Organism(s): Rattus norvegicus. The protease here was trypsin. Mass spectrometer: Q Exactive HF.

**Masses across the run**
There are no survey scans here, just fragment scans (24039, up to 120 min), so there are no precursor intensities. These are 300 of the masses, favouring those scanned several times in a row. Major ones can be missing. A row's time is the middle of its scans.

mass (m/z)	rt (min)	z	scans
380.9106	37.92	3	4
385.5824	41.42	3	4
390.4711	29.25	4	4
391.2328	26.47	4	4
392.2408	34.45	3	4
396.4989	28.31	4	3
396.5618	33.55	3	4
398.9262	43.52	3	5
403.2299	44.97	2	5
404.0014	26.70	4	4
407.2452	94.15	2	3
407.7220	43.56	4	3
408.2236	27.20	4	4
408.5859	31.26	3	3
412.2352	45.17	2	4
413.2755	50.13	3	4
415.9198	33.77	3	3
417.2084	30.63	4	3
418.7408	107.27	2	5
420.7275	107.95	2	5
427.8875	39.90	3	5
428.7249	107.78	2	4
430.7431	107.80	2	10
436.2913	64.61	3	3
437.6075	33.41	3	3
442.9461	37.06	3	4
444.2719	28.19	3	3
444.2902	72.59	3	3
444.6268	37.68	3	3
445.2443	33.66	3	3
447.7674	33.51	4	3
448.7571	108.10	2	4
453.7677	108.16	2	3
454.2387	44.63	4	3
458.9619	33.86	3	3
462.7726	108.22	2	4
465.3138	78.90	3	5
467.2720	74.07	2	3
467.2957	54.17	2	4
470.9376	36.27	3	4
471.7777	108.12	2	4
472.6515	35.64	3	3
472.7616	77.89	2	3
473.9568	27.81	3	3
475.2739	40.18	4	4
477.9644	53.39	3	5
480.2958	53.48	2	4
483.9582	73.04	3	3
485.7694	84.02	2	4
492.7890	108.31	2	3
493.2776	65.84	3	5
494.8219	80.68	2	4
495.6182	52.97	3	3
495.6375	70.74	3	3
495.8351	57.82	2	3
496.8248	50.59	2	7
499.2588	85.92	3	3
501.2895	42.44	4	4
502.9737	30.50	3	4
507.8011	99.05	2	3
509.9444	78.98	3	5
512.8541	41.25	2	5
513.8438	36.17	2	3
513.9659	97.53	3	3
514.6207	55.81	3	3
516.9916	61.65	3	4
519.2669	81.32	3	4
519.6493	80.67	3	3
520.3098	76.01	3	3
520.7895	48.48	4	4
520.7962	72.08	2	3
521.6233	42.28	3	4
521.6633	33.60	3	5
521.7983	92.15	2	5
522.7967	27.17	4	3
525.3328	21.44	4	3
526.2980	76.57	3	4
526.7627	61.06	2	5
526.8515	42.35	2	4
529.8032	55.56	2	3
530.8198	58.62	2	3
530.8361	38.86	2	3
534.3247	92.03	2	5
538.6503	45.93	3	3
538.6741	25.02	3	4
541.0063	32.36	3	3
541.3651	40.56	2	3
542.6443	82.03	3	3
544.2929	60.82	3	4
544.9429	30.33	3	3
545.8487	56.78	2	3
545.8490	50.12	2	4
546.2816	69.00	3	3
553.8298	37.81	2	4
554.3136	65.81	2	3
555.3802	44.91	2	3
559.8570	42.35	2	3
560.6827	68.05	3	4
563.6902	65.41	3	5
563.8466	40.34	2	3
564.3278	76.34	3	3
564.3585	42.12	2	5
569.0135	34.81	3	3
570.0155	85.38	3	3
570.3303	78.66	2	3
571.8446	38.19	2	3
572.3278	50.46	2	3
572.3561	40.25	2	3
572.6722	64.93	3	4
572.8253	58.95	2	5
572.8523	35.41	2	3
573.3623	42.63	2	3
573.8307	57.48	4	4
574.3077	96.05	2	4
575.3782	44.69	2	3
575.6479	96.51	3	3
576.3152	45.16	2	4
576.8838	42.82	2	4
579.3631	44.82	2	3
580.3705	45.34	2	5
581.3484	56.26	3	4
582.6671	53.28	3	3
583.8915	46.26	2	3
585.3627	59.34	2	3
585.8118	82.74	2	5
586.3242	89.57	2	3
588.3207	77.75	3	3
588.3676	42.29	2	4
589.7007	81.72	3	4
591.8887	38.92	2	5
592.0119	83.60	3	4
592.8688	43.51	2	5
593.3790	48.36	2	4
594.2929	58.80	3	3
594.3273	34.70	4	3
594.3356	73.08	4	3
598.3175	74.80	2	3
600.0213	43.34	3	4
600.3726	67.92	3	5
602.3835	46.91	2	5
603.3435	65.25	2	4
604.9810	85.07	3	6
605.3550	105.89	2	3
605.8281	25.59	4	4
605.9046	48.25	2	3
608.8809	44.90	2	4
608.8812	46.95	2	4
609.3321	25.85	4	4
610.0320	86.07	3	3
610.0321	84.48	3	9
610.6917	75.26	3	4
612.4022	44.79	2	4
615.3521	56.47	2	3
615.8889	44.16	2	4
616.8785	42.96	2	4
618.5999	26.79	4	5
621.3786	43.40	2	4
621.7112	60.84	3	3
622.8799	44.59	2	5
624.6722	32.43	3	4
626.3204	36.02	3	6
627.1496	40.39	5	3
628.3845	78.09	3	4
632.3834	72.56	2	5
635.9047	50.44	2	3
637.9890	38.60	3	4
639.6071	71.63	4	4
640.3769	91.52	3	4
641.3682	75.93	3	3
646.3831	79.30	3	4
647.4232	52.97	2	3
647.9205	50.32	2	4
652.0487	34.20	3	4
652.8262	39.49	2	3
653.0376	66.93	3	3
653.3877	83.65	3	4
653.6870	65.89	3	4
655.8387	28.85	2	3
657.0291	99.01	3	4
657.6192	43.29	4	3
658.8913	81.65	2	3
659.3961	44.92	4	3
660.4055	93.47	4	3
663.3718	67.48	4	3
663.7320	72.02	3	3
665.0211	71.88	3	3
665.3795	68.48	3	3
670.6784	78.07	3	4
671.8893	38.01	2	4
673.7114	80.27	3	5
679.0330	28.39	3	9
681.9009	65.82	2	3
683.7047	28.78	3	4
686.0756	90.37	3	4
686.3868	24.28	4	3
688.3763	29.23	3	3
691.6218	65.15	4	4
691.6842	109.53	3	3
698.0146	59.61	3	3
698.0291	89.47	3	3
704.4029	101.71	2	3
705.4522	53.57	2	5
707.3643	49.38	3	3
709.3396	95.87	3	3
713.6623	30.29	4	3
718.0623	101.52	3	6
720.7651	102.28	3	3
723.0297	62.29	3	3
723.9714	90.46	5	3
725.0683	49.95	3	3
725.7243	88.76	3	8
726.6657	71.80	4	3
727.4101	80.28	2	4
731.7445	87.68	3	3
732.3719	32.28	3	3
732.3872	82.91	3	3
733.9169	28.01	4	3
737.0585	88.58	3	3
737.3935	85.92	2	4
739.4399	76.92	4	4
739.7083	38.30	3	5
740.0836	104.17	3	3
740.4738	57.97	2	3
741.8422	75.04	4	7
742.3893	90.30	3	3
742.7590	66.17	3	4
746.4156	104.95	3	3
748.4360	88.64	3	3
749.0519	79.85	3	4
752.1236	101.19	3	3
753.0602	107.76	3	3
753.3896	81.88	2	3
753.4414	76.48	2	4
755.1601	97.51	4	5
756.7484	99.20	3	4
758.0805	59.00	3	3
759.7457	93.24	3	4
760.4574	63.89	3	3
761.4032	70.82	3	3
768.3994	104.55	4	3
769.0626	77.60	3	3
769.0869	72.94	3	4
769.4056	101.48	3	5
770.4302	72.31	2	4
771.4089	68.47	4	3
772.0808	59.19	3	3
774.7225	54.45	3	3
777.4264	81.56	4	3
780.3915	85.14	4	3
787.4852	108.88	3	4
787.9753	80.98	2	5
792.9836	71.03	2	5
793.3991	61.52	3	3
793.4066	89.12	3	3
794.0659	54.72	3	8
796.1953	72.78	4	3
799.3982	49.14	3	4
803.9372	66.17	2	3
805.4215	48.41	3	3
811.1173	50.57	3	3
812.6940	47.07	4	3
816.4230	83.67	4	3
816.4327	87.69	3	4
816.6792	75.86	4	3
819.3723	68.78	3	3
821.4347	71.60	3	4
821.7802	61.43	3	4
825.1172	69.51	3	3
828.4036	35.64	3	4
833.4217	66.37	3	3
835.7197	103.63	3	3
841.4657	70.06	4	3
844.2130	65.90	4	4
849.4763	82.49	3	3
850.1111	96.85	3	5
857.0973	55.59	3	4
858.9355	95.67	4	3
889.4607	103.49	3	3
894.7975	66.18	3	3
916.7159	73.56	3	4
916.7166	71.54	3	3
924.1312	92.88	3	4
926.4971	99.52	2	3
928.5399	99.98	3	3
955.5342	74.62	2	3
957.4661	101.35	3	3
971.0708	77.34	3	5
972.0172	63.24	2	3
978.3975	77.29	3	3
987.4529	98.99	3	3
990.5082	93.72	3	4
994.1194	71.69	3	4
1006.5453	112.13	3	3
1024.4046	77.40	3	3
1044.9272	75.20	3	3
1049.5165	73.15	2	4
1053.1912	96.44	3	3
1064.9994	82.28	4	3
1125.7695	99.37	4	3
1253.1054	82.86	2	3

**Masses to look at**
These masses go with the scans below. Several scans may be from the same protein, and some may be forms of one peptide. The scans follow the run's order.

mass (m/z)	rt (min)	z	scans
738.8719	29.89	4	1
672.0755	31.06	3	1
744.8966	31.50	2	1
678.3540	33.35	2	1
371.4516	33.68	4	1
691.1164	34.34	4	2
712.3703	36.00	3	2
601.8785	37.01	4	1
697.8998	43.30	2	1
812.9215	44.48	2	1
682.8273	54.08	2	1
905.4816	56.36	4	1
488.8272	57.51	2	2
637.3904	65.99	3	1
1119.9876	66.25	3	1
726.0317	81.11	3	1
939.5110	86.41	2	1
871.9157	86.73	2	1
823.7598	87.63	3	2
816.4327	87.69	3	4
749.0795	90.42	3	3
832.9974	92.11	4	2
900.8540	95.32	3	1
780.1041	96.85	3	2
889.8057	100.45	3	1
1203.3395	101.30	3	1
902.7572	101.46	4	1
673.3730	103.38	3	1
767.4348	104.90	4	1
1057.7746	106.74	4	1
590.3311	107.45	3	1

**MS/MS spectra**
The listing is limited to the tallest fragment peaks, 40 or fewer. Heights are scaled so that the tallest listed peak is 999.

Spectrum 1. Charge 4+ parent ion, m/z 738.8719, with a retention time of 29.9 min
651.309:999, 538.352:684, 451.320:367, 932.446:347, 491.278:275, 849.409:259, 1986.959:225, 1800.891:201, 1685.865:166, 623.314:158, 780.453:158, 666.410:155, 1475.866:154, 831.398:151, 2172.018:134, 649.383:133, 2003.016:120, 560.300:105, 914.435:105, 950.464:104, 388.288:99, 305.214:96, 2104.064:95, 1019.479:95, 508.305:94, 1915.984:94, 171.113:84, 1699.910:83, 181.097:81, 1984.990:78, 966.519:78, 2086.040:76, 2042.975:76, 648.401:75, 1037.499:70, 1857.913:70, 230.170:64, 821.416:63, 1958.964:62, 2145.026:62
Ions assigned: 451.32 y1, 538.35 y2, 666.41 y3, 780.45 y4, 966.52 y6, 1699.91 y10, 1915.98 y12, 2003.02 y13, 2104.06 y14, 491.28 b2, 651.31 b3, 849.41 b5, 950.46 b6, 1685.87 b10, 1800.89 b11, 1857.91 b12, 1986.96 b13, 648.40 y3-18, 649.38 y3-17, 1984.99 y13-18, 2086.04 y14-18, 831.40 b5-18, 932.45 b6-18, 1019.48 b7-18, 623.31 a3, 821.42 a5, 1958.96 a13, 305.21 tag ion
Rank 1: (tmtpro)-GEC(cam)PTTSSEK(tmtpro)DGEGENQSK(tmtpro) 0.99
Protein: Opioid growth factor receptor-like protein 1 (Ogfrl1, Q4KLH3)

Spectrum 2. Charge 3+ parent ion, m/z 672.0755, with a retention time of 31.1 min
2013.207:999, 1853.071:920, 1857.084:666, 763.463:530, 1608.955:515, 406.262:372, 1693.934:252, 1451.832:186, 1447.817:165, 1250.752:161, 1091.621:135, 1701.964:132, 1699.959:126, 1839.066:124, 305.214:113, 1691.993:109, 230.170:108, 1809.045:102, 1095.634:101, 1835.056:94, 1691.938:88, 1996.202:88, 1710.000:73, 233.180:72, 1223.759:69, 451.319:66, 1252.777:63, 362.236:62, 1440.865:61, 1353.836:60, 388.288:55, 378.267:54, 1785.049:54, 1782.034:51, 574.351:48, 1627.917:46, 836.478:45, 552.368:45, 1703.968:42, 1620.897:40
Ions assigned: 451.32 y1, 552.37 y2, 763.46 y4, 1252.78 y6, 1353.84 y7, 1440.87 y8, 1608.96 y10, 406.26 b1, 574.35 b3, 378.27 a1, 305.21 tag ion
Rank 1: (tmtpro)-TPASTGK(tmtpro)PNTK(tmtpro) 0.99
Protein: DNA topoisomerase 2 (Top2b, A0A8I5Y7L4)

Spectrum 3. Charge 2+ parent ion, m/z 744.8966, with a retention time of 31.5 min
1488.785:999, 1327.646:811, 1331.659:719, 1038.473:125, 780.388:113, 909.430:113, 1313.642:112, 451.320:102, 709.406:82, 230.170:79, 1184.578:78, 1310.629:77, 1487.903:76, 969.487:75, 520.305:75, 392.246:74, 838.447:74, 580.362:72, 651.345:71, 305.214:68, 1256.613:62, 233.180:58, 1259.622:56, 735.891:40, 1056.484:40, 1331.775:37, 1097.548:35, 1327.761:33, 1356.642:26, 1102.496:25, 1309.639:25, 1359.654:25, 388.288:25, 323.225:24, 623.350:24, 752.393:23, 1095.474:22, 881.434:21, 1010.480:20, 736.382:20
Ions assigned: 451.32 y1, 580.36 y2, 709.41 y3, 838.45 y4, 969.49 y5, 1097.55 y6, 392.25 b1, 520.31 b2, 651.35 b3, 780.39 b4, 909.43 b5, 1038.47 b6, 623.35 a3, 752.39 a4, 881.43 a5, 1010.48 a6, 735.89 p-18^2, 736.38 p-17^2, 1488.79 p, 305.21 tag ion
Rank 1: (tmtpro)-SQMEEEK(tmtpro) 0.99
Protein: 1-phosphatidylinositol 4,5-bisphosphate phosphodiesterase beta-1 (Plcb1, P10687)

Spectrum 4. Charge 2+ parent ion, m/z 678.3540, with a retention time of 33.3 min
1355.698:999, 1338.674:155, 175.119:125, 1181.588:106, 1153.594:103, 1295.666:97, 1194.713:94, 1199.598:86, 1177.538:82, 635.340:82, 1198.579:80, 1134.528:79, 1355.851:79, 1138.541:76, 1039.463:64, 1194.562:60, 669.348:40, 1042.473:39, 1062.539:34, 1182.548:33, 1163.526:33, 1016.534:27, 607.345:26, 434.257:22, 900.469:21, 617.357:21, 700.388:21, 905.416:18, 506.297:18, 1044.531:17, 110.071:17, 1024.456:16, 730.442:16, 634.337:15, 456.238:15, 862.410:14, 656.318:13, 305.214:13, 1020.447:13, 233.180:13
Ions assigned: 175.12 y1, 700.39 y6, 434.26 b1, 656.32 b3, 1044.53 b7, 1181.59 b8, 905.42 y8-17, 1016.53 a7, 1153.59 a8, 669.35 p-18^2, 1355.70 p, 110.07 imm. H, 305.21 tag ion
Rank 1: (tmtpro)-EAEAAVFHR, carrying a sodium ion in place of a proton (+21.982 Da) at an undetermined site 0.40
Protein: Pyruvate kinase PKM (Pkm, P11980), if the peptide is right

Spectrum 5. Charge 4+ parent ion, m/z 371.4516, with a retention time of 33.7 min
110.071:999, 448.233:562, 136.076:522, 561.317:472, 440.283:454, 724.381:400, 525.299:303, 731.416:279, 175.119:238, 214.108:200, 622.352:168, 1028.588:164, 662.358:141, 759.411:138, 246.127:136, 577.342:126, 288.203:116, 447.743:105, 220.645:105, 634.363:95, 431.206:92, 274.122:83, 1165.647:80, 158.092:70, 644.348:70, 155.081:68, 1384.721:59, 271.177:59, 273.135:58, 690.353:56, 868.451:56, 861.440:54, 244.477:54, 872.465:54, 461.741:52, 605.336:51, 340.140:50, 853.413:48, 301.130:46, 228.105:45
Ions assigned: 175.12 y1, 288.20 y2, 448.23 y3, 561.32 y4, 724.38 y5, 861.44 y6, 622.35 b3, 759.41 b4, 461.74 b5^2, 158.09 y1-17, 271.18 y2-17, 431.21 y3-17, 731.42 a4, 246.13 internal IC(cam)-28, 273.14 internal YH-28, 274.12 internal IC(cam), 301.13 internal YH, 110.07 imm. H, 136.08 imm. Y
Rank 1: (tmtpro)-PGYHYIC(cam)LR 0.99
Protein: 1-phosphatidylinositol 4,5-bisphosphate phosphodiesterase beta-1 (Plcb1, P10687)

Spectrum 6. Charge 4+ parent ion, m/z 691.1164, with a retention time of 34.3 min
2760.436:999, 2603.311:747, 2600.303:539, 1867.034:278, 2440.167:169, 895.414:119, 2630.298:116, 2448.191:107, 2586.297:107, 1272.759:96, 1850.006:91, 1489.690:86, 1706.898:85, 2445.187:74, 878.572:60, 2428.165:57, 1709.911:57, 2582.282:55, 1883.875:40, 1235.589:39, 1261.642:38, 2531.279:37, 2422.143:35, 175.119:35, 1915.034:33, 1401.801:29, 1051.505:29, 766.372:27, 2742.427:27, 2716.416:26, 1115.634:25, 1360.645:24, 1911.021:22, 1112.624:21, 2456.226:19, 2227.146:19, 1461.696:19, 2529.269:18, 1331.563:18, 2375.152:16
Ions assigned: 175.12 y1, 878.57 y5, 1272.76 y9, 1401.80 y10, 1867.03 y14, 2227.15 y17, 766.37 b4, 895.41 b5, 1360.65 b9, 1489.69 b10, 1883.88 b14, 1850.01 y14-17, 1461.70 a10
Rank 1: (tmtpro)-TEC(cam)AEPPRDEPPAEGTLK(tmtpro)R 0.90
Protein: Serine/threonine-protein phosphatase 5 (Ppp5c, P53042)

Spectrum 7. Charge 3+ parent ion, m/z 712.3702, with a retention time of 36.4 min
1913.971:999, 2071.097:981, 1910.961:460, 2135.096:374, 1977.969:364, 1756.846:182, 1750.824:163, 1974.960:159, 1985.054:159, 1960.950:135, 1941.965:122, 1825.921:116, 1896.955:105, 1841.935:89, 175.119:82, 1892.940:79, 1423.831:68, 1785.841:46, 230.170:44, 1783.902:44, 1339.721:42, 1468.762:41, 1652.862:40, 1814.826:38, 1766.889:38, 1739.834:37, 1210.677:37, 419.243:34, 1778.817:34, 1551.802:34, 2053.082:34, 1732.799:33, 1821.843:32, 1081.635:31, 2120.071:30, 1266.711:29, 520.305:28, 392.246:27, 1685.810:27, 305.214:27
Ions assigned: 175.12 y1, 419.24 y3, 1081.64 y6, 1210.68 y7, 1339.72 y8, 1468.76 y9, 392.25 b1, 520.31 b2, 1551.80 y10-64, 1652.86 b9-64, 1783.90 b10-64, 2135.10 p, 305.21 tag ion
Rank 1: (tmtpro)-SQM(ox)EEEK(tmtpro)TEMIR 0.90
Protein: 1-phosphatidylinositol 4,5-bisphosphate phosphodiesterase beta-1 (Plcb1, P10687)

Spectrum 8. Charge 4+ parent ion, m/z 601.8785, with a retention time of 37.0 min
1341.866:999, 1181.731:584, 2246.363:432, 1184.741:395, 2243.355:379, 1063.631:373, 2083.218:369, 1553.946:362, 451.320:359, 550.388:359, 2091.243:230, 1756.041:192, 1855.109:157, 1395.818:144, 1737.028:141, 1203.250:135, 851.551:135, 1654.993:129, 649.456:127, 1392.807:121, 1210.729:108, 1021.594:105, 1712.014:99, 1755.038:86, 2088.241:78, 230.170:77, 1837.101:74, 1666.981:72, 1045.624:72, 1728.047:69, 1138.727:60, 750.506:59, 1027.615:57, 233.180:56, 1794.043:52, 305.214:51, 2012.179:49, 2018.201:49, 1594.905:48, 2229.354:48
Ions assigned: 451.32 y1, 550.39 y2, 649.46 y3, 750.51 y4, 851.55 y5, 1063.63 y7, 1341.87 b4, 1553.95 b6, 1654.99 b7, 1756.04 b8, 1855.11 b9, 1045.62 y7-18, 1837.10 b9-18, 1728.05 a8, 305.21 tag ion
Rank 1: (tmtpro)-K(tmtpro)K(tmtpro)GDPDTTVVK(tmtpro) 0.99
Protein: DNA topoisomerase 2 (Top2b, A0A8I5Y7L4)

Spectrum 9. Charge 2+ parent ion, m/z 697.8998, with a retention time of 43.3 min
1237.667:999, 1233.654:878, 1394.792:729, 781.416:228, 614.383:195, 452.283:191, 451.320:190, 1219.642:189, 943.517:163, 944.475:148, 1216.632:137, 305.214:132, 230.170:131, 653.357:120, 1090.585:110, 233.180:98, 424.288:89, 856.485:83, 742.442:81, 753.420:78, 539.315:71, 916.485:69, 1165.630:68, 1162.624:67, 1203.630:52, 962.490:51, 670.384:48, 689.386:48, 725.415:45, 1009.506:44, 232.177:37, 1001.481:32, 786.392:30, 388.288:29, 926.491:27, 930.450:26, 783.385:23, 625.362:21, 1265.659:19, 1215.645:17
Ions assigned: -
Rank 1: none found

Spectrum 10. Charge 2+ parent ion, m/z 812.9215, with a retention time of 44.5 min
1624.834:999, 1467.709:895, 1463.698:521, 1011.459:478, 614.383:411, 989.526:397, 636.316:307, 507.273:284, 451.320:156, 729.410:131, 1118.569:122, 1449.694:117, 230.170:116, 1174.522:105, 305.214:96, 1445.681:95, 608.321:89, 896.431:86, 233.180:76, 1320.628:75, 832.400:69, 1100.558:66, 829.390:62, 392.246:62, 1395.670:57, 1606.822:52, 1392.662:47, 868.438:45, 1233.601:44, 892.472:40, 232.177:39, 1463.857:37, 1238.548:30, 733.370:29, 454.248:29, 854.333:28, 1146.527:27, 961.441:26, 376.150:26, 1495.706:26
Ions assigned: 451.32 y1, 614.38 y2, 729.41 y3, 892.47 y4, 989.53 y5, 1118.57 y6, 1233.60 y7, 392.25 b1, 507.27 b2, 636.32 b3, 733.37 b4, 896.43 b5, 1011.46 b6, 1174.52 b7, 1100.56 y6-18, 608.32 a3, 868.44 a5, 1146.53 a7, 1624.83 p, 376.15 internal PYD, 305.21 tag ion
Rank 1: (tmtpro)-SDEPYDYK(tmtpro) 0.99
Protein: Kynurenine--oxoglutarate transaminase 3 (Kyat3, Q58FK9)

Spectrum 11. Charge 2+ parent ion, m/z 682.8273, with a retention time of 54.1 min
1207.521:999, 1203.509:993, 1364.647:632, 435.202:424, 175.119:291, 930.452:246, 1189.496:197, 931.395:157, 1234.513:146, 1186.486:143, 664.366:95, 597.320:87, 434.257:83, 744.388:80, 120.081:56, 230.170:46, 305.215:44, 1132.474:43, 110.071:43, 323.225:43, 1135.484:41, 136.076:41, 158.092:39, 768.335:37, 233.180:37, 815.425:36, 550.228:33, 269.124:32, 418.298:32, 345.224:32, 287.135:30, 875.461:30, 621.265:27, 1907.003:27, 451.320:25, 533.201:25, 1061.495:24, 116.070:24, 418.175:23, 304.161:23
Ions assigned: 175.12 y1, 304.16 y2, 435.20 y3, 550.23 y4, 621.27 y5, 768.34 y6, 931.40 y7, 434.26 b1, 597.32 b2, 744.39 b3, 815.43 b4, 930.45 b5, 1061.50 b6, 158.09 y1-17, 287.14 y2-17, 418.18 y3-17, 533.20 y4-17, 1364.65 p, 120.08 imm. F, 136.08 imm. Y, 305.22 tag ion
Rank 1: (tmtpro)-EYFADMER 0.99
Protein: DNA topoisomerase 2 (Top2b, A0A8I5Y7L4)

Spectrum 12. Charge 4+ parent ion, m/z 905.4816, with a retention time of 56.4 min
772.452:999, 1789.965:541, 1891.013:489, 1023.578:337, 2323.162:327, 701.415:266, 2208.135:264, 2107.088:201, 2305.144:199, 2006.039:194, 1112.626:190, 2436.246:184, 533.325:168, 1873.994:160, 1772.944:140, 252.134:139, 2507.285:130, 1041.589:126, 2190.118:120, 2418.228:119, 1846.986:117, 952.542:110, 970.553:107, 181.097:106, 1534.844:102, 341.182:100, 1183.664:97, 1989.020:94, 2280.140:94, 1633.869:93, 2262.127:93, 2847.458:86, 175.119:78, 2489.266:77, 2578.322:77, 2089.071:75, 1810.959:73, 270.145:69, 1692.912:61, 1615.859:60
Ions assigned: 175.12 y1, 1534.84 y13, 1692.91 y15, 1789.97 y16, 1891.01 y17, 2006.04 y18, 2107.09 y19, 2208.14 y20, 2323.16 y21, 2436.25 y22, 2507.29 y23, 2578.32 y24, 2847.46 y27, 533.33 b2, 701.42 b4, 772.45 b5, 970.55 b7, 1041.59 b8, 1112.63 b9, 1183.66 b10, 1772.94 y16-17, 1873.99 y17-17, 1989.02 y18-17, 2089.07 y19-18, 2190.12 y20-18, 2305.14 y21-18, 2418.23 y22-18, 2489.27 y23-18, 952.54 b7-18, 1023.58 b8-18, 252.13 internal APT-18, 270.15 internal APT, 341.18 internal AAPT
Rank 1: (tmtpro)-VEPAAPTAAALDTTDTPGTPAVTEQVRPRPER 0.99
Protein: Spectrin, beta, non-erythrocytic 4 (Sptbn4, A0A0G2K677)

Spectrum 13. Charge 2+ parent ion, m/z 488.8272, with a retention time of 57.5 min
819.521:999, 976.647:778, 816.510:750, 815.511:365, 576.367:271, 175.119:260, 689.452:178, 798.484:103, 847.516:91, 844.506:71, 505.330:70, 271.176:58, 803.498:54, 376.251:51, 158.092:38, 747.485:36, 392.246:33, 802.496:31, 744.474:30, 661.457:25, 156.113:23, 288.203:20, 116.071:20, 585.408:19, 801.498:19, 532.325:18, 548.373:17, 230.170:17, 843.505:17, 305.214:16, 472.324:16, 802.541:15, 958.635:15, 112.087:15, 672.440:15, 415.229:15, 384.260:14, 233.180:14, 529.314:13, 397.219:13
Ions assigned: -
Rank 1: unknown

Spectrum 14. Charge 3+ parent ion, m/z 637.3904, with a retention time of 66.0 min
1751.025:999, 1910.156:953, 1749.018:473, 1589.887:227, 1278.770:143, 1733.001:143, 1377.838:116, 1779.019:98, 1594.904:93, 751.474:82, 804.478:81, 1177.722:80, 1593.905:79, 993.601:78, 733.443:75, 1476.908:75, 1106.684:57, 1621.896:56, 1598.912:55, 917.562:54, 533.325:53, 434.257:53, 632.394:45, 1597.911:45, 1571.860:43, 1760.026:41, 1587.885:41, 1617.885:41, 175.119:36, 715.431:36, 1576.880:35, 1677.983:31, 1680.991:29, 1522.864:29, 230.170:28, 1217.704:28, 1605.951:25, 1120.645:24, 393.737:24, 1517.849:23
Ions assigned: 175.12 y1, 751.47 y4, 993.60 y6, 1106.68 y7, 1177.72 y8, 1278.77 y9, 1377.84 y10, 1476.91 y11, 434.26 b1, 533.33 b2, 632.39 b3, 733.44 b4, 804.48 b5, 917.56 b6, 715.43 b4-18, 1910.16 p
Rank 1: (tmtpro)-EVVTAIIESGK(tmtpro)R 0.99
Protein: LanC like glutathione S-transferase 2 (Lancl2, A0ABK0LJ32)

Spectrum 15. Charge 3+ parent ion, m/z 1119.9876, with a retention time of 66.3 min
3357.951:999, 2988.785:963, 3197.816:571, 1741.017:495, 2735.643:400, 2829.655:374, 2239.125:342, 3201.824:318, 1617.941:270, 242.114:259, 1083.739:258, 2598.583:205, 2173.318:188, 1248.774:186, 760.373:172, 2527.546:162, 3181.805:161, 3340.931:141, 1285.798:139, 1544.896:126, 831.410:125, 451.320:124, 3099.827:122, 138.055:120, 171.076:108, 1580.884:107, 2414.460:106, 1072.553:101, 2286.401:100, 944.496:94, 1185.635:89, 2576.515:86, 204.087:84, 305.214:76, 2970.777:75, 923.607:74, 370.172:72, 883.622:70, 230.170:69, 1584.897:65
Ions assigned: 451.32 y1, 883.62 y2, 1083.74 y4, 1285.80 y6, 1544.90 y8, 1741.02 y10, 2173.32 y11, 2286.40 y12, 2414.46 y13, 2527.55 y14, 2598.58 y15, 2735.64 y16, 2988.79 y19, 171.08 b2, 242.11 b3, 370.17 b4, 760.37 b8, 831.41 b9, 944.50 b10, 1072.55 b11, 1185.64 b12, 1617.94 b13, 2970.78 y19-18, 3099.83 y20-17, 3357.95 p, 305.21 tag ion
Rank 1: (ac)-AGAQPGVHALQLK(tmtpro)PVC(cam)VSDSLK(tmtpro)K(tmtpro) 0.99
Protein: 1-phosphatidylinositol 4,5-bisphosphate phosphodiesterase beta-1 (Plcb1, P10687)

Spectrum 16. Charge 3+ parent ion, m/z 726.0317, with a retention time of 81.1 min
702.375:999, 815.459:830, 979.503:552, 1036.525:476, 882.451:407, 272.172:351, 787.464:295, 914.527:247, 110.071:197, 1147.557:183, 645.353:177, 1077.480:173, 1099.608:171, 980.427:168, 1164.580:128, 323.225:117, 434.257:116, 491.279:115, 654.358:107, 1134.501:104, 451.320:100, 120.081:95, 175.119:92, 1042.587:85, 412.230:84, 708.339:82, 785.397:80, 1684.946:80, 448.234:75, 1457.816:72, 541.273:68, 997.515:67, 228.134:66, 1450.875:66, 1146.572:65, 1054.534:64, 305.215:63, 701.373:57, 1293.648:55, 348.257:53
Ions assigned: 175.12 y1, 272.17 y2, 980.43 y8, 1077.48 y9, 1134.50 y10, 434.26 b1, 491.28 b2, 645.35 b4, 702.38 b5, 815.46 b6, 914.53 b7, 1042.59 b8, 1099.61 b9, 412.23 y4-98, 541.27 y5-98, 654.36 y6-98, 785.40 y7-98, 882.45 y8-98, 979.50 y9-98, 1036.53 y10-98, 1164.58 y11-98, 787.46 a6, 228.13 internal VQ, 305.22 tag ion
Rank 1: (tmtpro)-EGPGGIVQGPPMLEAS(ph)PR 0.98
Protein: CDC42 effector protein (Rho GTPase binding) 4 (Predicted), isoform CRA_a (Cdc42ep4, A0A8I5Y758)

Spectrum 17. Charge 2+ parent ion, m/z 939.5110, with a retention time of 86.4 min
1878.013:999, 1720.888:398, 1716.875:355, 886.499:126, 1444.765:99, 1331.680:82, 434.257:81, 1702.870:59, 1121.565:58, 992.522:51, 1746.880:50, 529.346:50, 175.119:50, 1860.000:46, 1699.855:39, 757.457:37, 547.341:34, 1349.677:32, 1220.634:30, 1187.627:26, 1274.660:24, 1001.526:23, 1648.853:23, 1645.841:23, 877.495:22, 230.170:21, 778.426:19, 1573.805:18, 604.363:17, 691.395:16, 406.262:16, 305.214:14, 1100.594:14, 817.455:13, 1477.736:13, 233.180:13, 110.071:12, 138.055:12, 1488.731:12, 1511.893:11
Ions assigned: 175.12 y1, 529.35 y4, 757.46 y6, 886.50 y7, 1001.53 y8, 1100.59 y9, 1187.63 y10, 1274.66 y11, 1331.68 y12, 1444.77 y13, 434.26 b1, 547.34 b2, 604.36 b3, 691.40 b4, 778.43 b5, 877.50 b6, 992.52 b7, 1121.57 b8, 1220.63 b9, 1349.68 b10, 1477.74 b11, 1573.81 b12-17, 406.26 a1, 1878.01 p, 305.21 tag ion
Rank 1: (tmtpro)-ELGSSVDEVEQLIR 0.99
Protein: Spectrin, beta, non-erythrocytic 4 (Sptbn4, A0A0G2K677)

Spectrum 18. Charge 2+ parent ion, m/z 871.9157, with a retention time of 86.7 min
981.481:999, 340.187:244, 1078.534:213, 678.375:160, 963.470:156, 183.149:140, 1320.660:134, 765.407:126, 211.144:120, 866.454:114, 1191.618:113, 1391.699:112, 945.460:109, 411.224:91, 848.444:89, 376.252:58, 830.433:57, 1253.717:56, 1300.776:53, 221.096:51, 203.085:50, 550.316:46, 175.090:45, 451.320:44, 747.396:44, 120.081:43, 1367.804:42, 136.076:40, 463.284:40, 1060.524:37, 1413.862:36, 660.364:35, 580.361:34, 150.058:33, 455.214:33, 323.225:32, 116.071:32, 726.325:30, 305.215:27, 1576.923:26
Ions assigned: 150.06 y1, 221.10 y2, 376.25 b1, 463.28 b2, 550.32 b3, 678.38 b4, 765.41 b5, 866.45 b6, 981.48 b7, 1078.53 b8, 1191.62 b9, 1320.66 b10, 1391.70 b11, 203.09 y2-18, 660.36 b4-18, 747.40 b5-18, 848.44 b6-18, 963.47 b7-18, 1060.52 b8-18, 183.15 internal PL-28, 211.14 internal PL, 340.19 internal PLE, 411.22 internal PLEA, 455.21 internal DPLE, 305.22 tag ion
Rank 1: (tmtpro)-ASSQSTDPLEAMAM 0.99
Protein: Pyruvate kinase PKM (Pkm, P11980)

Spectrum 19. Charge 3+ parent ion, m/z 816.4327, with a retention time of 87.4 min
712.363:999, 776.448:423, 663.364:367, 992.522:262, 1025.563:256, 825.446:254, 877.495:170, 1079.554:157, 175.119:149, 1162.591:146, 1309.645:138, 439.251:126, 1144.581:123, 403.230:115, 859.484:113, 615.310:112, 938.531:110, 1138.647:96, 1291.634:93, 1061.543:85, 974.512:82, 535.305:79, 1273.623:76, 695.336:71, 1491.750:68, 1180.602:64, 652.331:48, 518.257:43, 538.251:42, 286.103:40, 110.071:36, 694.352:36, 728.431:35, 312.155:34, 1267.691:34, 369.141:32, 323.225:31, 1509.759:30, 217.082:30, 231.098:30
Ions assigned: 175.12 y1, 403.23 y3, 518.26 y4, 615.31 y5, 712.36 y6, 825.45 y7, 938.53 y8, 1025.56 y9, 1138.65 y10, 1267.69 y11, 535.31 b2, 663.36 b3, 776.45 b4, 877.50 b5, 992.52 b6, 1079.55 b7, 1180.60 b8, 1309.65 b9, 1509.76 b11, 694.35 y6-18, 695.34 y6-17, 859.48 b5-18, 974.51 b6-18, 1061.54 b7-18, 1162.59 b8-18, 1291.63 b9-18, 1491.75 b11-18, 217.08 internal TD, 231.10 internal TE, 538.25 internal PPDID
Rank 1: (tmtpro)-TEQLTDSTEISLLPPDIDR 0.99
Protein: Glycerol-3-phosphate dehydrogenase, mitochondrial (Gpd2, P35571)

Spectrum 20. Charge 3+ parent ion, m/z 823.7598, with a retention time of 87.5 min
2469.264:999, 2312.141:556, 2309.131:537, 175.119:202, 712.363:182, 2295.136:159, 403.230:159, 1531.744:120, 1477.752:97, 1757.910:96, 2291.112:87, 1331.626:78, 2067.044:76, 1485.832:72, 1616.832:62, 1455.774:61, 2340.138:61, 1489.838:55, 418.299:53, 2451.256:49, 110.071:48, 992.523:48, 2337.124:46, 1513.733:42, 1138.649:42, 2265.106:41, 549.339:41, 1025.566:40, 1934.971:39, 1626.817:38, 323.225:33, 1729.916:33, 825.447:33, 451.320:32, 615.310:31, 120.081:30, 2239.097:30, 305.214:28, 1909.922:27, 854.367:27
Compared with scan 19, this peptide measures about 21.98 Da heavier. Recurring here: that scan's y1, y3, y5, y6, y7, y9 and y10. Moved by the same mass: that scan's b9 to 1331.63, b11 to 1531.74.
Ions assigned: 175.12 y1, 403.23 y3, 615.31 y5, 712.36 y6, 825.45 y7, 1025.57 y9, 1138.65 y10, 1455.77 y13, 1934.97 y17, 1331.63 b9, 1531.74 b11, 1757.91 b13, 2067.04 b16, 2295.14 b18, 1513.73 b11-18, 1626.82 b12-18, 1729.92 a13, 2469.26 p, 305.21 tag ion
Rank 1: (tmtpro)-TEQLTDSTEISLLPPDIDR with a sodium ion in place of a proton (+21.982 Da) (unlocalised) 0.90
Protein: Glycerol-3-phosphate dehydrogenase, mitochondrial (Gpd2, P35571)

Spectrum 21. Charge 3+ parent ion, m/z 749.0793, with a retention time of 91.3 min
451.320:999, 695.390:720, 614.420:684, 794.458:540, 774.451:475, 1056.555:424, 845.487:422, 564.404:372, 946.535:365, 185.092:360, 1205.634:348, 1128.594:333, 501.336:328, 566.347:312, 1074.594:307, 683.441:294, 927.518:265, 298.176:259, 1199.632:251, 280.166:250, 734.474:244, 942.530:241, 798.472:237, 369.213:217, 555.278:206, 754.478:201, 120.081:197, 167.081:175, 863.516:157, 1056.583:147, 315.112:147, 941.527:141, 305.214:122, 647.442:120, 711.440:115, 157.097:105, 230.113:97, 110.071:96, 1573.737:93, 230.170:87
Ions assigned: 451.32 y1, 564.40 y2, 711.44 y3, 798.47 y4, 927.52 y5, 501.34 b2, 614.42 b3, 774.45 b4, 845.49 b5, 946.54 b6, 1074.59 b7, 1205.63 b8, 647.44 y3-64, 734.47 y4-64, 863.52 y5-64, 1056.58 b7-18, 230.11 internal TQ, 305.21 tag ion
Rank 1: (tmtpro)-PVIC(cam)ATQMLESM(ox)IK(tmtpro) 0.99
Protein: Pyruvate kinase PKM (Pkm, P11980)

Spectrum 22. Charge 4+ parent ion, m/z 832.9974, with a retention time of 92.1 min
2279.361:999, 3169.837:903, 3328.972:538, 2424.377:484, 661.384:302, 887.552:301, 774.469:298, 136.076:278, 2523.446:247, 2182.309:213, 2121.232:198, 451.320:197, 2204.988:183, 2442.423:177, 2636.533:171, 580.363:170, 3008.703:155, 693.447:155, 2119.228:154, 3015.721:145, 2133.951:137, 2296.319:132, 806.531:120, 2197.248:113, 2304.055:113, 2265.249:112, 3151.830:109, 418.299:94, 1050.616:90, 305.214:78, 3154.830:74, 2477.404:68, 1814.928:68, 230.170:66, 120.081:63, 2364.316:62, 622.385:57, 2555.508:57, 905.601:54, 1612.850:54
Ions assigned: 451.32 y1, 580.36 y2, 693.45 y3, 806.53 y4, 905.60 y5, 2182.31 y13, 2279.36 y14, 2442.42 y15, 2555.51 y16, 418.30 b1, 661.38 b3, 774.47 b4, 887.55 b5, 1050.62 b6, 2197.25 b13, 2296.32 b14, 2424.38 b15, 2523.45 b16, 2636.53 b17, 622.39 y8-17^2, 3328.97 p, 136.08 imm. Y, 305.21 tag ion
Rank 1: (tmtpro)-LNEILYPPLK(tmtpro)QEQVQVLIEK(tmtpro), carrying a sodium ion in place of a proton (+21.982 Da) at an undetermined site 0.90
Protein: 1-phosphatidylinositol 4,5-bisphosphate phosphodiesterase beta-1 (Plcb1, P10687)

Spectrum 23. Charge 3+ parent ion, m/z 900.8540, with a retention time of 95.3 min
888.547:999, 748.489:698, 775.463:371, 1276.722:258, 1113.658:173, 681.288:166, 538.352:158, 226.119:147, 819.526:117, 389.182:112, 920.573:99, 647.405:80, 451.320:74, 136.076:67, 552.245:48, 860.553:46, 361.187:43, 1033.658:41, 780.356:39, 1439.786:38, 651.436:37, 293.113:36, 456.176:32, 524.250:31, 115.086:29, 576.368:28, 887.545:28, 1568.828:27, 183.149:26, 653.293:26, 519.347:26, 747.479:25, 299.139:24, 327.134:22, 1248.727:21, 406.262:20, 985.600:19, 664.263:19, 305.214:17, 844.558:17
Ions assigned: 451.32 y1, 538.35 y2, 651.44 y3, 748.49 y4, 819.53 y5, 920.57 y6, 1033.66 y7, 406.26 b1, 519.35 b2, 576.37 b3, 647.41 b4, 775.46 b5, 888.55 b6, 985.60 b7, 1113.66 b8, 1276.72 b9, 1439.79 b10, 1568.83 b11, 860.55 a6, 1248.73 a9, 226.12 internal PQ, 293.11 internal YE, 299.14 internal YY-28, 327.13 internal YY, 389.18 internal PQY, 456.18 internal YYE, 552.25 internal PQYY, 681.29 internal PQYYE, 780.36 internal PQYYEV, 136.08 imm. Y, 305.21 tag ion
Rank 1: (tmtpro)-TLGAQLPQYYEVLTAPISK(tmtpro) 0.99
Protein: Pyridine nucleotide-disulfide oxidoreductase domain-containing protein 2 (Pyroxd2, Q68FT3)

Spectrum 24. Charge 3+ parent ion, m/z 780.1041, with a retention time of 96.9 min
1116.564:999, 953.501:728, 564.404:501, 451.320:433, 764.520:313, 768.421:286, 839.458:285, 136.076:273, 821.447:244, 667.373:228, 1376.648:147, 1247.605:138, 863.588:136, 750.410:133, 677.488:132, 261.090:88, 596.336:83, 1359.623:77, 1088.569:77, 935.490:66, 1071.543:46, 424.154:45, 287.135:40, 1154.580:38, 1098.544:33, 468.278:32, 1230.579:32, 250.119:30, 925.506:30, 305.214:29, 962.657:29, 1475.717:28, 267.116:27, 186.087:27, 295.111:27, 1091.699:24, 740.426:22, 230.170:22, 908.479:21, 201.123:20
Ions assigned: 451.32 y1, 564.40 y2, 677.49 y3, 764.52 y4, 863.59 y5, 962.66 y6, 1091.70 y7, 468.28 b1, 596.34 b3, 667.37 b4, 768.42 b5, 839.46 b6, 953.50 b7, 1116.56 b8, 1247.61 b9, 1376.65 b10, 1475.72 b11, 750.41 b5-18, 821.45 b6-18, 935.49 b7-18, 1098.54 b8-18, 1230.58 b9-17, 1359.62 b10-17, 740.43 a5, 925.51 a7, 1088.57 a8, 186.09 internal AN, 201.12 internal SL, 261.09 internal ME, 267.12 internal YM-28, 287.14 internal TAN, 295.11 internal YM, 424.15 internal YME, 136.08 imm. Y, 305.21 tag ion
Rank 1: (tmtpro)-YGAATANYMEVVSLLK(tmtpro) 0.99
Protein: Glycerol-3-phosphate dehydrogenase, mitochondrial (Gpd2, P35571)

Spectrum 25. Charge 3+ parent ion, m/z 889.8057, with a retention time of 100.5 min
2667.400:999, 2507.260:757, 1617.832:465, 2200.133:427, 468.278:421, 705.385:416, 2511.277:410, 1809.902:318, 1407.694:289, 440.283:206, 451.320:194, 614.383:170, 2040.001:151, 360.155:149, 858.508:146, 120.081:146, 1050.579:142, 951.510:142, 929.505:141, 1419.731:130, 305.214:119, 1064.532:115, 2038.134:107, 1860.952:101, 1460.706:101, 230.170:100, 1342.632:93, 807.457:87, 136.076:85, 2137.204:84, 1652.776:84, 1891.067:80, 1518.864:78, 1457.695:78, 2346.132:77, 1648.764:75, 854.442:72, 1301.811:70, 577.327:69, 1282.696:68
Ions assigned: 451.32 y1, 614.38 y2, 858.51 y4, 1407.69 y9, 1617.83 y11, 1860.95 y14, 2200.13 y17, 468.28 b1, 807.46 b4, 951.51 b6, 1050.58 b7, 1809.90 b14, 440.28 a1, 2667.40 p, 136.08 imm. Y, 305.21 tag ion
Rank 1: (tmtpro)-YPLESGVPLPSPMDLMYK(tmtpro) with a sodium ion in place of a proton (+21.982 Da) (unlocalised) 0.40
Protein: 1-phosphatidylinositol 4,5-bisphosphate phosphodiesterase beta-1 (Plcb1, P10687), if the peptide is right

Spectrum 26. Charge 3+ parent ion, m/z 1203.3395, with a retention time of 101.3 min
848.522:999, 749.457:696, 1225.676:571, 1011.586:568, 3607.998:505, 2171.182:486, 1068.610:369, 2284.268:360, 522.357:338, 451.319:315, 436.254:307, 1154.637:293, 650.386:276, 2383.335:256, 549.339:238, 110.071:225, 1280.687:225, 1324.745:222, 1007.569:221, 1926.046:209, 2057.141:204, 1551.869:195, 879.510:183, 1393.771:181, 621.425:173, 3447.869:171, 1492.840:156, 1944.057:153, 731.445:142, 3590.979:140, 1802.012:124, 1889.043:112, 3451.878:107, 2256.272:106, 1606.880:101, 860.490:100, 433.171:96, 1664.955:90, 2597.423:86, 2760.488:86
Ions assigned: 451.32 y1, 522.36 y2, 621.43 y3, 879.51 y5, 1007.57 y6, 1154.64 y7, 1225.68 y8, 1324.75 y9, 1551.87 y11, 1664.96 y12, 1802.01 y13, 1889.04 y14, 2597.42 y21, 2760.49 y22, 436.25 b1, 549.34 b2, 650.39 b3, 749.46 b4, 848.52 b5, 1011.59 b6, 1068.61 b7, 1280.69 b9, 1393.77 b10, 1492.84 b11, 1606.88 b12, 1944.06 b15, 2057.14 b16, 2171.18 b17, 2284.27 b18, 2383.34 b19, 731.45 b4-18, 1926.05 b15-18, 2256.27 a18, 3608.00 p, 433.17 internal YGPD, 110.07 imm. H
Rank 1: (tmtpro)-MITVVYGPDLVNISHLNLVAFQEEVAK(tmtpro) 0.99
Protein: 1-phosphatidylinositol 4,5-bisphosphate phosphodiesterase beta-1 (Plcb1, P10687)

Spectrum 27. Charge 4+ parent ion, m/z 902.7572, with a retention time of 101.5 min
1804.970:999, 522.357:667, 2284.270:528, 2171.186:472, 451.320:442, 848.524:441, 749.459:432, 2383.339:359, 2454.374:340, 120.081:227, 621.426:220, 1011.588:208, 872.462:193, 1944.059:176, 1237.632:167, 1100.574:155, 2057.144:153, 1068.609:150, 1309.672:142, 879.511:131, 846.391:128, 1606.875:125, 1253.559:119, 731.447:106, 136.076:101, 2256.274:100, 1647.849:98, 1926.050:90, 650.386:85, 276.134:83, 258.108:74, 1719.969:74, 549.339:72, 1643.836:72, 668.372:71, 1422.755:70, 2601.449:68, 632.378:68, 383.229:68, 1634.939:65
The same neutral mass as scan 26, at another charge and at about the same time. Recurring here: that scan's b16, b17, b18, b19, y1, y2, y3 and y5.
Ions assigned: 451.32 y1, 522.36 y2, 621.43 y3, 879.51 y5, 549.34 b2, 650.39 b3, 749.46 b4, 848.52 b5, 1011.59 b6, 1068.61 b7, 1606.88 b12, 1719.97 b13, 1944.06 b15, 2057.14 b16, 2171.19 b17, 2284.27 b18, 2383.34 b19, 2454.37 b20, 2601.45 b21, 632.38 b3-18, 731.45 b4-18, 1926.05 b15-18, 2256.27 a18, 258.11 internal QE, 276.13 internal FQ, 120.08 imm. F, 136.08 imm. Y
Rank 1: (tmtpro)-MITVVYGPDLVNISHLNLVAFQEEVAK(tmtpro) 0.99
Protein: 1-phosphatidylinositol 4,5-bisphosphate phosphodiesterase beta-1 (Plcb1, P10687)

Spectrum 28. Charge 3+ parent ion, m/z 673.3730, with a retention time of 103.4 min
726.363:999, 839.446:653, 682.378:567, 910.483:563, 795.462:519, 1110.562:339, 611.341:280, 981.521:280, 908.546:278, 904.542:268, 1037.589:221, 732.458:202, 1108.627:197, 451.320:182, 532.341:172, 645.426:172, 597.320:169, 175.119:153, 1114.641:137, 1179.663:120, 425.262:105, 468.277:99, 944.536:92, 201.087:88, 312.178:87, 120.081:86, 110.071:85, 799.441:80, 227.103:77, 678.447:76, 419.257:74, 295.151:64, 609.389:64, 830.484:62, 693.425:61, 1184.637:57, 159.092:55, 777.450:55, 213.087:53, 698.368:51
Ions assigned: 175.12 y1, 312.18 y2, 425.26 y3, 611.34 y4, 682.38 y5, 795.46 y6, 908.55 y7, 1037.59 y8, 1108.63 y9, 1179.66 y10, 468.28 b1, 597.32 b2, 726.36 b3, 839.45 b4, 910.48 b5, 981.52 b6, 1110.56 b7, 295.15 y2-17, 698.37 a3, 201.09 internal AE, 110.07 imm. H, 159.09 imm. W
Rank 1: (tmtpro)-YEELAAELLAWIHR 0.99
Protein: Spectrin, beta, non-erythrocytic 4 (Sptbn4, A0A0G2K677)

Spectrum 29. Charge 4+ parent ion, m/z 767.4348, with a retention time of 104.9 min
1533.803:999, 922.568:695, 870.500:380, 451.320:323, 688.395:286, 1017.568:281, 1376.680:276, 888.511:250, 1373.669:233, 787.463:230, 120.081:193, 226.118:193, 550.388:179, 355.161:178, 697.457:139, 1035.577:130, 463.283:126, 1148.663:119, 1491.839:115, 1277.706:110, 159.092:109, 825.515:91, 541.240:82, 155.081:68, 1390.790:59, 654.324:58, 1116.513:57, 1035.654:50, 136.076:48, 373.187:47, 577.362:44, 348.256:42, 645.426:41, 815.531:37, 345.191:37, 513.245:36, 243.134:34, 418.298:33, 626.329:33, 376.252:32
Ions assigned: 451.32 y1, 550.39 y2, 697.46 y3, 825.52 y5, 922.57 y6, 1035.65 y7, 376.25 b1, 463.28 b2, 688.40 b4, 787.46 b5, 888.51 b6, 1035.58 b7, 1148.66 b8, 1277.71 b9, 1390.79 b10, 1491.84 b11, 870.50 b6-18, 1017.57 b7-18, 348.26 a1, 155.08 internal PG, 226.12 internal PQ, 243.13 internal LE, 355.16 internal PQE, 373.19 internal PGAF, 541.24 internal PQEW, 654.32 internal PQEWL, 120.08 imm. F, 159.09 imm. W
Rank 1: (tmtpro)-ASPQVTFLELTPQEWLPGAFVK(tmtpro) 0.99
Protein: Pyridine nucleotide-disulfide oxidoreductase domain-containing protein 2 (Pyroxd2, Q68FT3)

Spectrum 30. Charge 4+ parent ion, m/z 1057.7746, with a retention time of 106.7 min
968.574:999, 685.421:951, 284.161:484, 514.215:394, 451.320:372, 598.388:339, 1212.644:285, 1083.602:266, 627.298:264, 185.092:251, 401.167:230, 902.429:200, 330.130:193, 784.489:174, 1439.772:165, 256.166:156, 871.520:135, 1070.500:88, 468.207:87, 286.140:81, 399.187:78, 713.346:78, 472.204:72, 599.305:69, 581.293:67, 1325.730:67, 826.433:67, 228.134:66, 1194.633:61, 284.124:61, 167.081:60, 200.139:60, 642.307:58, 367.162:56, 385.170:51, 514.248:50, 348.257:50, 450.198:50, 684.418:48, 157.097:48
Ions assigned: 451.32 y1, 598.39 y2, 685.42 y3, 784.49 y4, 871.52 y5, 968.57 y6, 1083.60 y7, 1212.64 y8, 1325.73 y9, 1439.77 y10, 185.09 b2, 284.16 b3, 399.19 b4, 514.22 b5, 627.30 b6, 902.43 b8, 1194.63 y8-18, 167.08 b2-18, 157.10 a2, 256.17 a3, 599.31 a6, 200.14 internal IN-28, 228.13 internal IN, 284.12 internal PDA, 286.14 internal AVD, 330.13 internal VDD, 385.17 internal PDAT, 401.17 internal AVDD, 472.20 internal DDLQ
Rank 1: (ac)-AAVDDLQFEEFGDGATLLAANPDATTINIEDPSVSFK(tmtpro) 0.90
Protein: Protein YIPF1 (Yipf1, Q6P6G5)

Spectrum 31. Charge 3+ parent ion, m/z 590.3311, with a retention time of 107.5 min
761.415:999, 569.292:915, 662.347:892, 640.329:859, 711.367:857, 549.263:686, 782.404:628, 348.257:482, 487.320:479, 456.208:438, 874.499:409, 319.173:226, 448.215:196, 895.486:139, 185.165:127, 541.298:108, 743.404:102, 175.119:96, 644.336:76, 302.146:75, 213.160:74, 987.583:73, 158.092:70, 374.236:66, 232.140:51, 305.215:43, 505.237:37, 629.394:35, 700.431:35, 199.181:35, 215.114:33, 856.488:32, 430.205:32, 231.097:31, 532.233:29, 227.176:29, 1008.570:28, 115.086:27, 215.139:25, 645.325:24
Ions assigned: 175.12 y1, 232.14 y2, 319.17 y3, 448.22 y4, 549.26 y5, 662.35 y6, 761.42 y7, 874.50 y8, 987.58 y9, 456.21 b1, 569.29 b2, 640.33 b3, 711.37 b4, 782.40 b5, 895.49 b6, 1008.57 b7, 158.09 y1-17, 215.11 y2-17, 302.15 y3-17, 430.21 y4-18, 532.23 y5-17, 644.34 y6-18, 645.33 y6-17, 743.40 y7-18, 856.49 y8-18, 541.30 a2, 185.17 internal IV-28, 199.18 internal LI-28, 213.16 internal IV, 215.14 internal LT, 227.18 internal LI, 231.10 internal TE, 305.22 tag ion
Rank 1: (tmtpro)-C(triox)LAAALIVLTESGR 0.90
Protein: Pyruvate kinase PKM (Pkm, P11980)

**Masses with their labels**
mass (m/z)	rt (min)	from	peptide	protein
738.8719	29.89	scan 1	(tmtpro)-GEC(cam)PTTSSEK(tmtpro)DGEGENQSK(tmtpro)	Ogfrl1
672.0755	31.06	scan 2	(tmtpro)-TPASTGK(tmtpro)PNTK(tmtpro)	Top2b
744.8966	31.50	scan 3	(tmtpro)-SQMEEEK(tmtpro)	Plcb1
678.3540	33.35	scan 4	(tmtpro)-EAEAAVFHR, carrying a sodium ion in place of a proton (+21.982 Da) at an undetermined site (only a guess)	Pkm, if the peptide is right
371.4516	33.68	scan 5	(tmtpro)-PGYHYIC(cam)LR	Plcb1
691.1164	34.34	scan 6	(tmtpro)-TEC(cam)AEPPRDEPPAEGTLK(tmtpro)R	Ppp5c
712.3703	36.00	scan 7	(tmtpro)-SQM(ox)EEEK(tmtpro)TEMIR	Plcb1
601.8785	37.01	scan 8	(tmtpro)-K(tmtpro)K(tmtpro)GDPDTTVVK(tmtpro)	Top2b
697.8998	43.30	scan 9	not assigned	-
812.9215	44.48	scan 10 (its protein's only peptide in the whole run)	(tmtpro)-SDEPYDYK(tmtpro)	Kyat3 (rests on one peptide)
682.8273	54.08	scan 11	(tmtpro)-EYFADMER	Top2b
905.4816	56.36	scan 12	(tmtpro)-VEPAAPTAAALDTTDTPGTPAVTEQVRPRPER	Sptbn4
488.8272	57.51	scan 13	not assigned	-
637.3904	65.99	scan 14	(tmtpro)-EVVTAIIESGK(tmtpro)R	Lancl2
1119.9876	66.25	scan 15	(ac)-AGAQPGVHALQLK(tmtpro)PVC(cam)VSDSLK(tmtpro)K(tmtpro)	Plcb1
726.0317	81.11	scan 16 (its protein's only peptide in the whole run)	(tmtpro)-EGPGGIVQGPPMLEAS(ph)PR	Cdc42ep4 (rests on one peptide)
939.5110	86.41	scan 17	(tmtpro)-ELGSSVDEVEQLIR	Sptbn4
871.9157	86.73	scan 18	(tmtpro)-ASSQSTDPLEAMAM	Pkm
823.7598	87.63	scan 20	(tmtpro)-TEQLTDSTEISLLPPDIDR plus a sodium ion in place of a proton (+21.982 Da), site not determined	Gpd2
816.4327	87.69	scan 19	(tmtpro)-TEQLTDSTEISLLPPDIDR	Gpd2
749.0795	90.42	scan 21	(tmtpro)-PVIC(cam)ATQMLESM(ox)IK(tmtpro)	Pkm
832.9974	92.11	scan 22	(tmtpro)-LNEILYPPLK(tmtpro)QEQVQVLIEK(tmtpro) with a sodium ion in place of a proton (+21.982 Da) (unlocalised)	Plcb1
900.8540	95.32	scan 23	(tmtpro)-TLGAQLPQYYEVLTAPISK(tmtpro)	Pyroxd2
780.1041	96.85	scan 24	(tmtpro)-YGAATANYMEVVSLLK(tmtpro)	Gpd2
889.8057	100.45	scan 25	(tmtpro)-YPLESGVPLPSPMDLMYK(tmtpro) + a sodium ion in place of a proton (+21.982 Da) (site open) (only a guess)	Plcb1, if the peptide is right
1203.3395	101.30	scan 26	(tmtpro)-MITVVYGPDLVNISHLNLVAFQEEVAK(tmtpro)	Plcb1
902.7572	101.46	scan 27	(tmtpro)-MITVVYGPDLVNISHLNLVAFQEEVAK(tmtpro)	Plcb1
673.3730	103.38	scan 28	(tmtpro)-YEELAAELLAWIHR	Sptbn4
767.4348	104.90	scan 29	(tmtpro)-ASPQVTFLELTPQEWLPGAFVK(tmtpro)	Pyroxd2
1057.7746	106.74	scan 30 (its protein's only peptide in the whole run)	(ac)-AAVDDLQFEEFGDGATLLAANPDATTINIEDPSVSFK(tmtpro)	Yipf1 (rests on one peptide)
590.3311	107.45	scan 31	(tmtpro)-C(triox)LAAALIVLTESGR	Pkm

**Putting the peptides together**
- Scans 2, 8 and 11: 3 peptides of DNA topoisomerase 2 (Top2b, A0A8I5Y7L4). These scans cover residues 635-642, 1249-1259 and 1305-1315 of its 1614 residues.
- Scans 3, 5, 7, 15, 22, 26 and 27: 6 peptides of 1-phosphatidylinositol 4,5-bisphosphate phosphodiesterase beta-1 (Plcb1, P10687). These scans cover residues 2-24, 102-128, 258-277, 769-777 and 1089-1100 of its 1216 residues. Scan 25 may belong here too.
- Scans 12, 17 and 28: 3 peptides of Spectrin, beta, non-erythrocytic 4 (Sptbn4, A0A0G2K677). These scans cover residues 363-376, 2119-2132 and 2246-2277 of its 2609 residues.
- Scans 18, 21 and 31: 3 peptides of Pyruvate kinase PKM (Pkm, P11980). These scans cover residues 323-336, 401-414 and 423-436 of its 531 residues. Scan 4 may belong here too.
- Scans 19, 20 and 24: 2 peptides of Glycerol-3-phosphate dehydrogenase, mitochondrial (Gpd2, P35571). These scans cover residues 239-254 and 609-627 of its 727 residues.
- Scans 23 and 29: 2 peptides of Pyridine nucleotide-disulfide oxidoreductase domain-containing protein 2 (Pyroxd2, Q68FT3). These scans cover residues 211-229 and 342-363 of its 581 residues.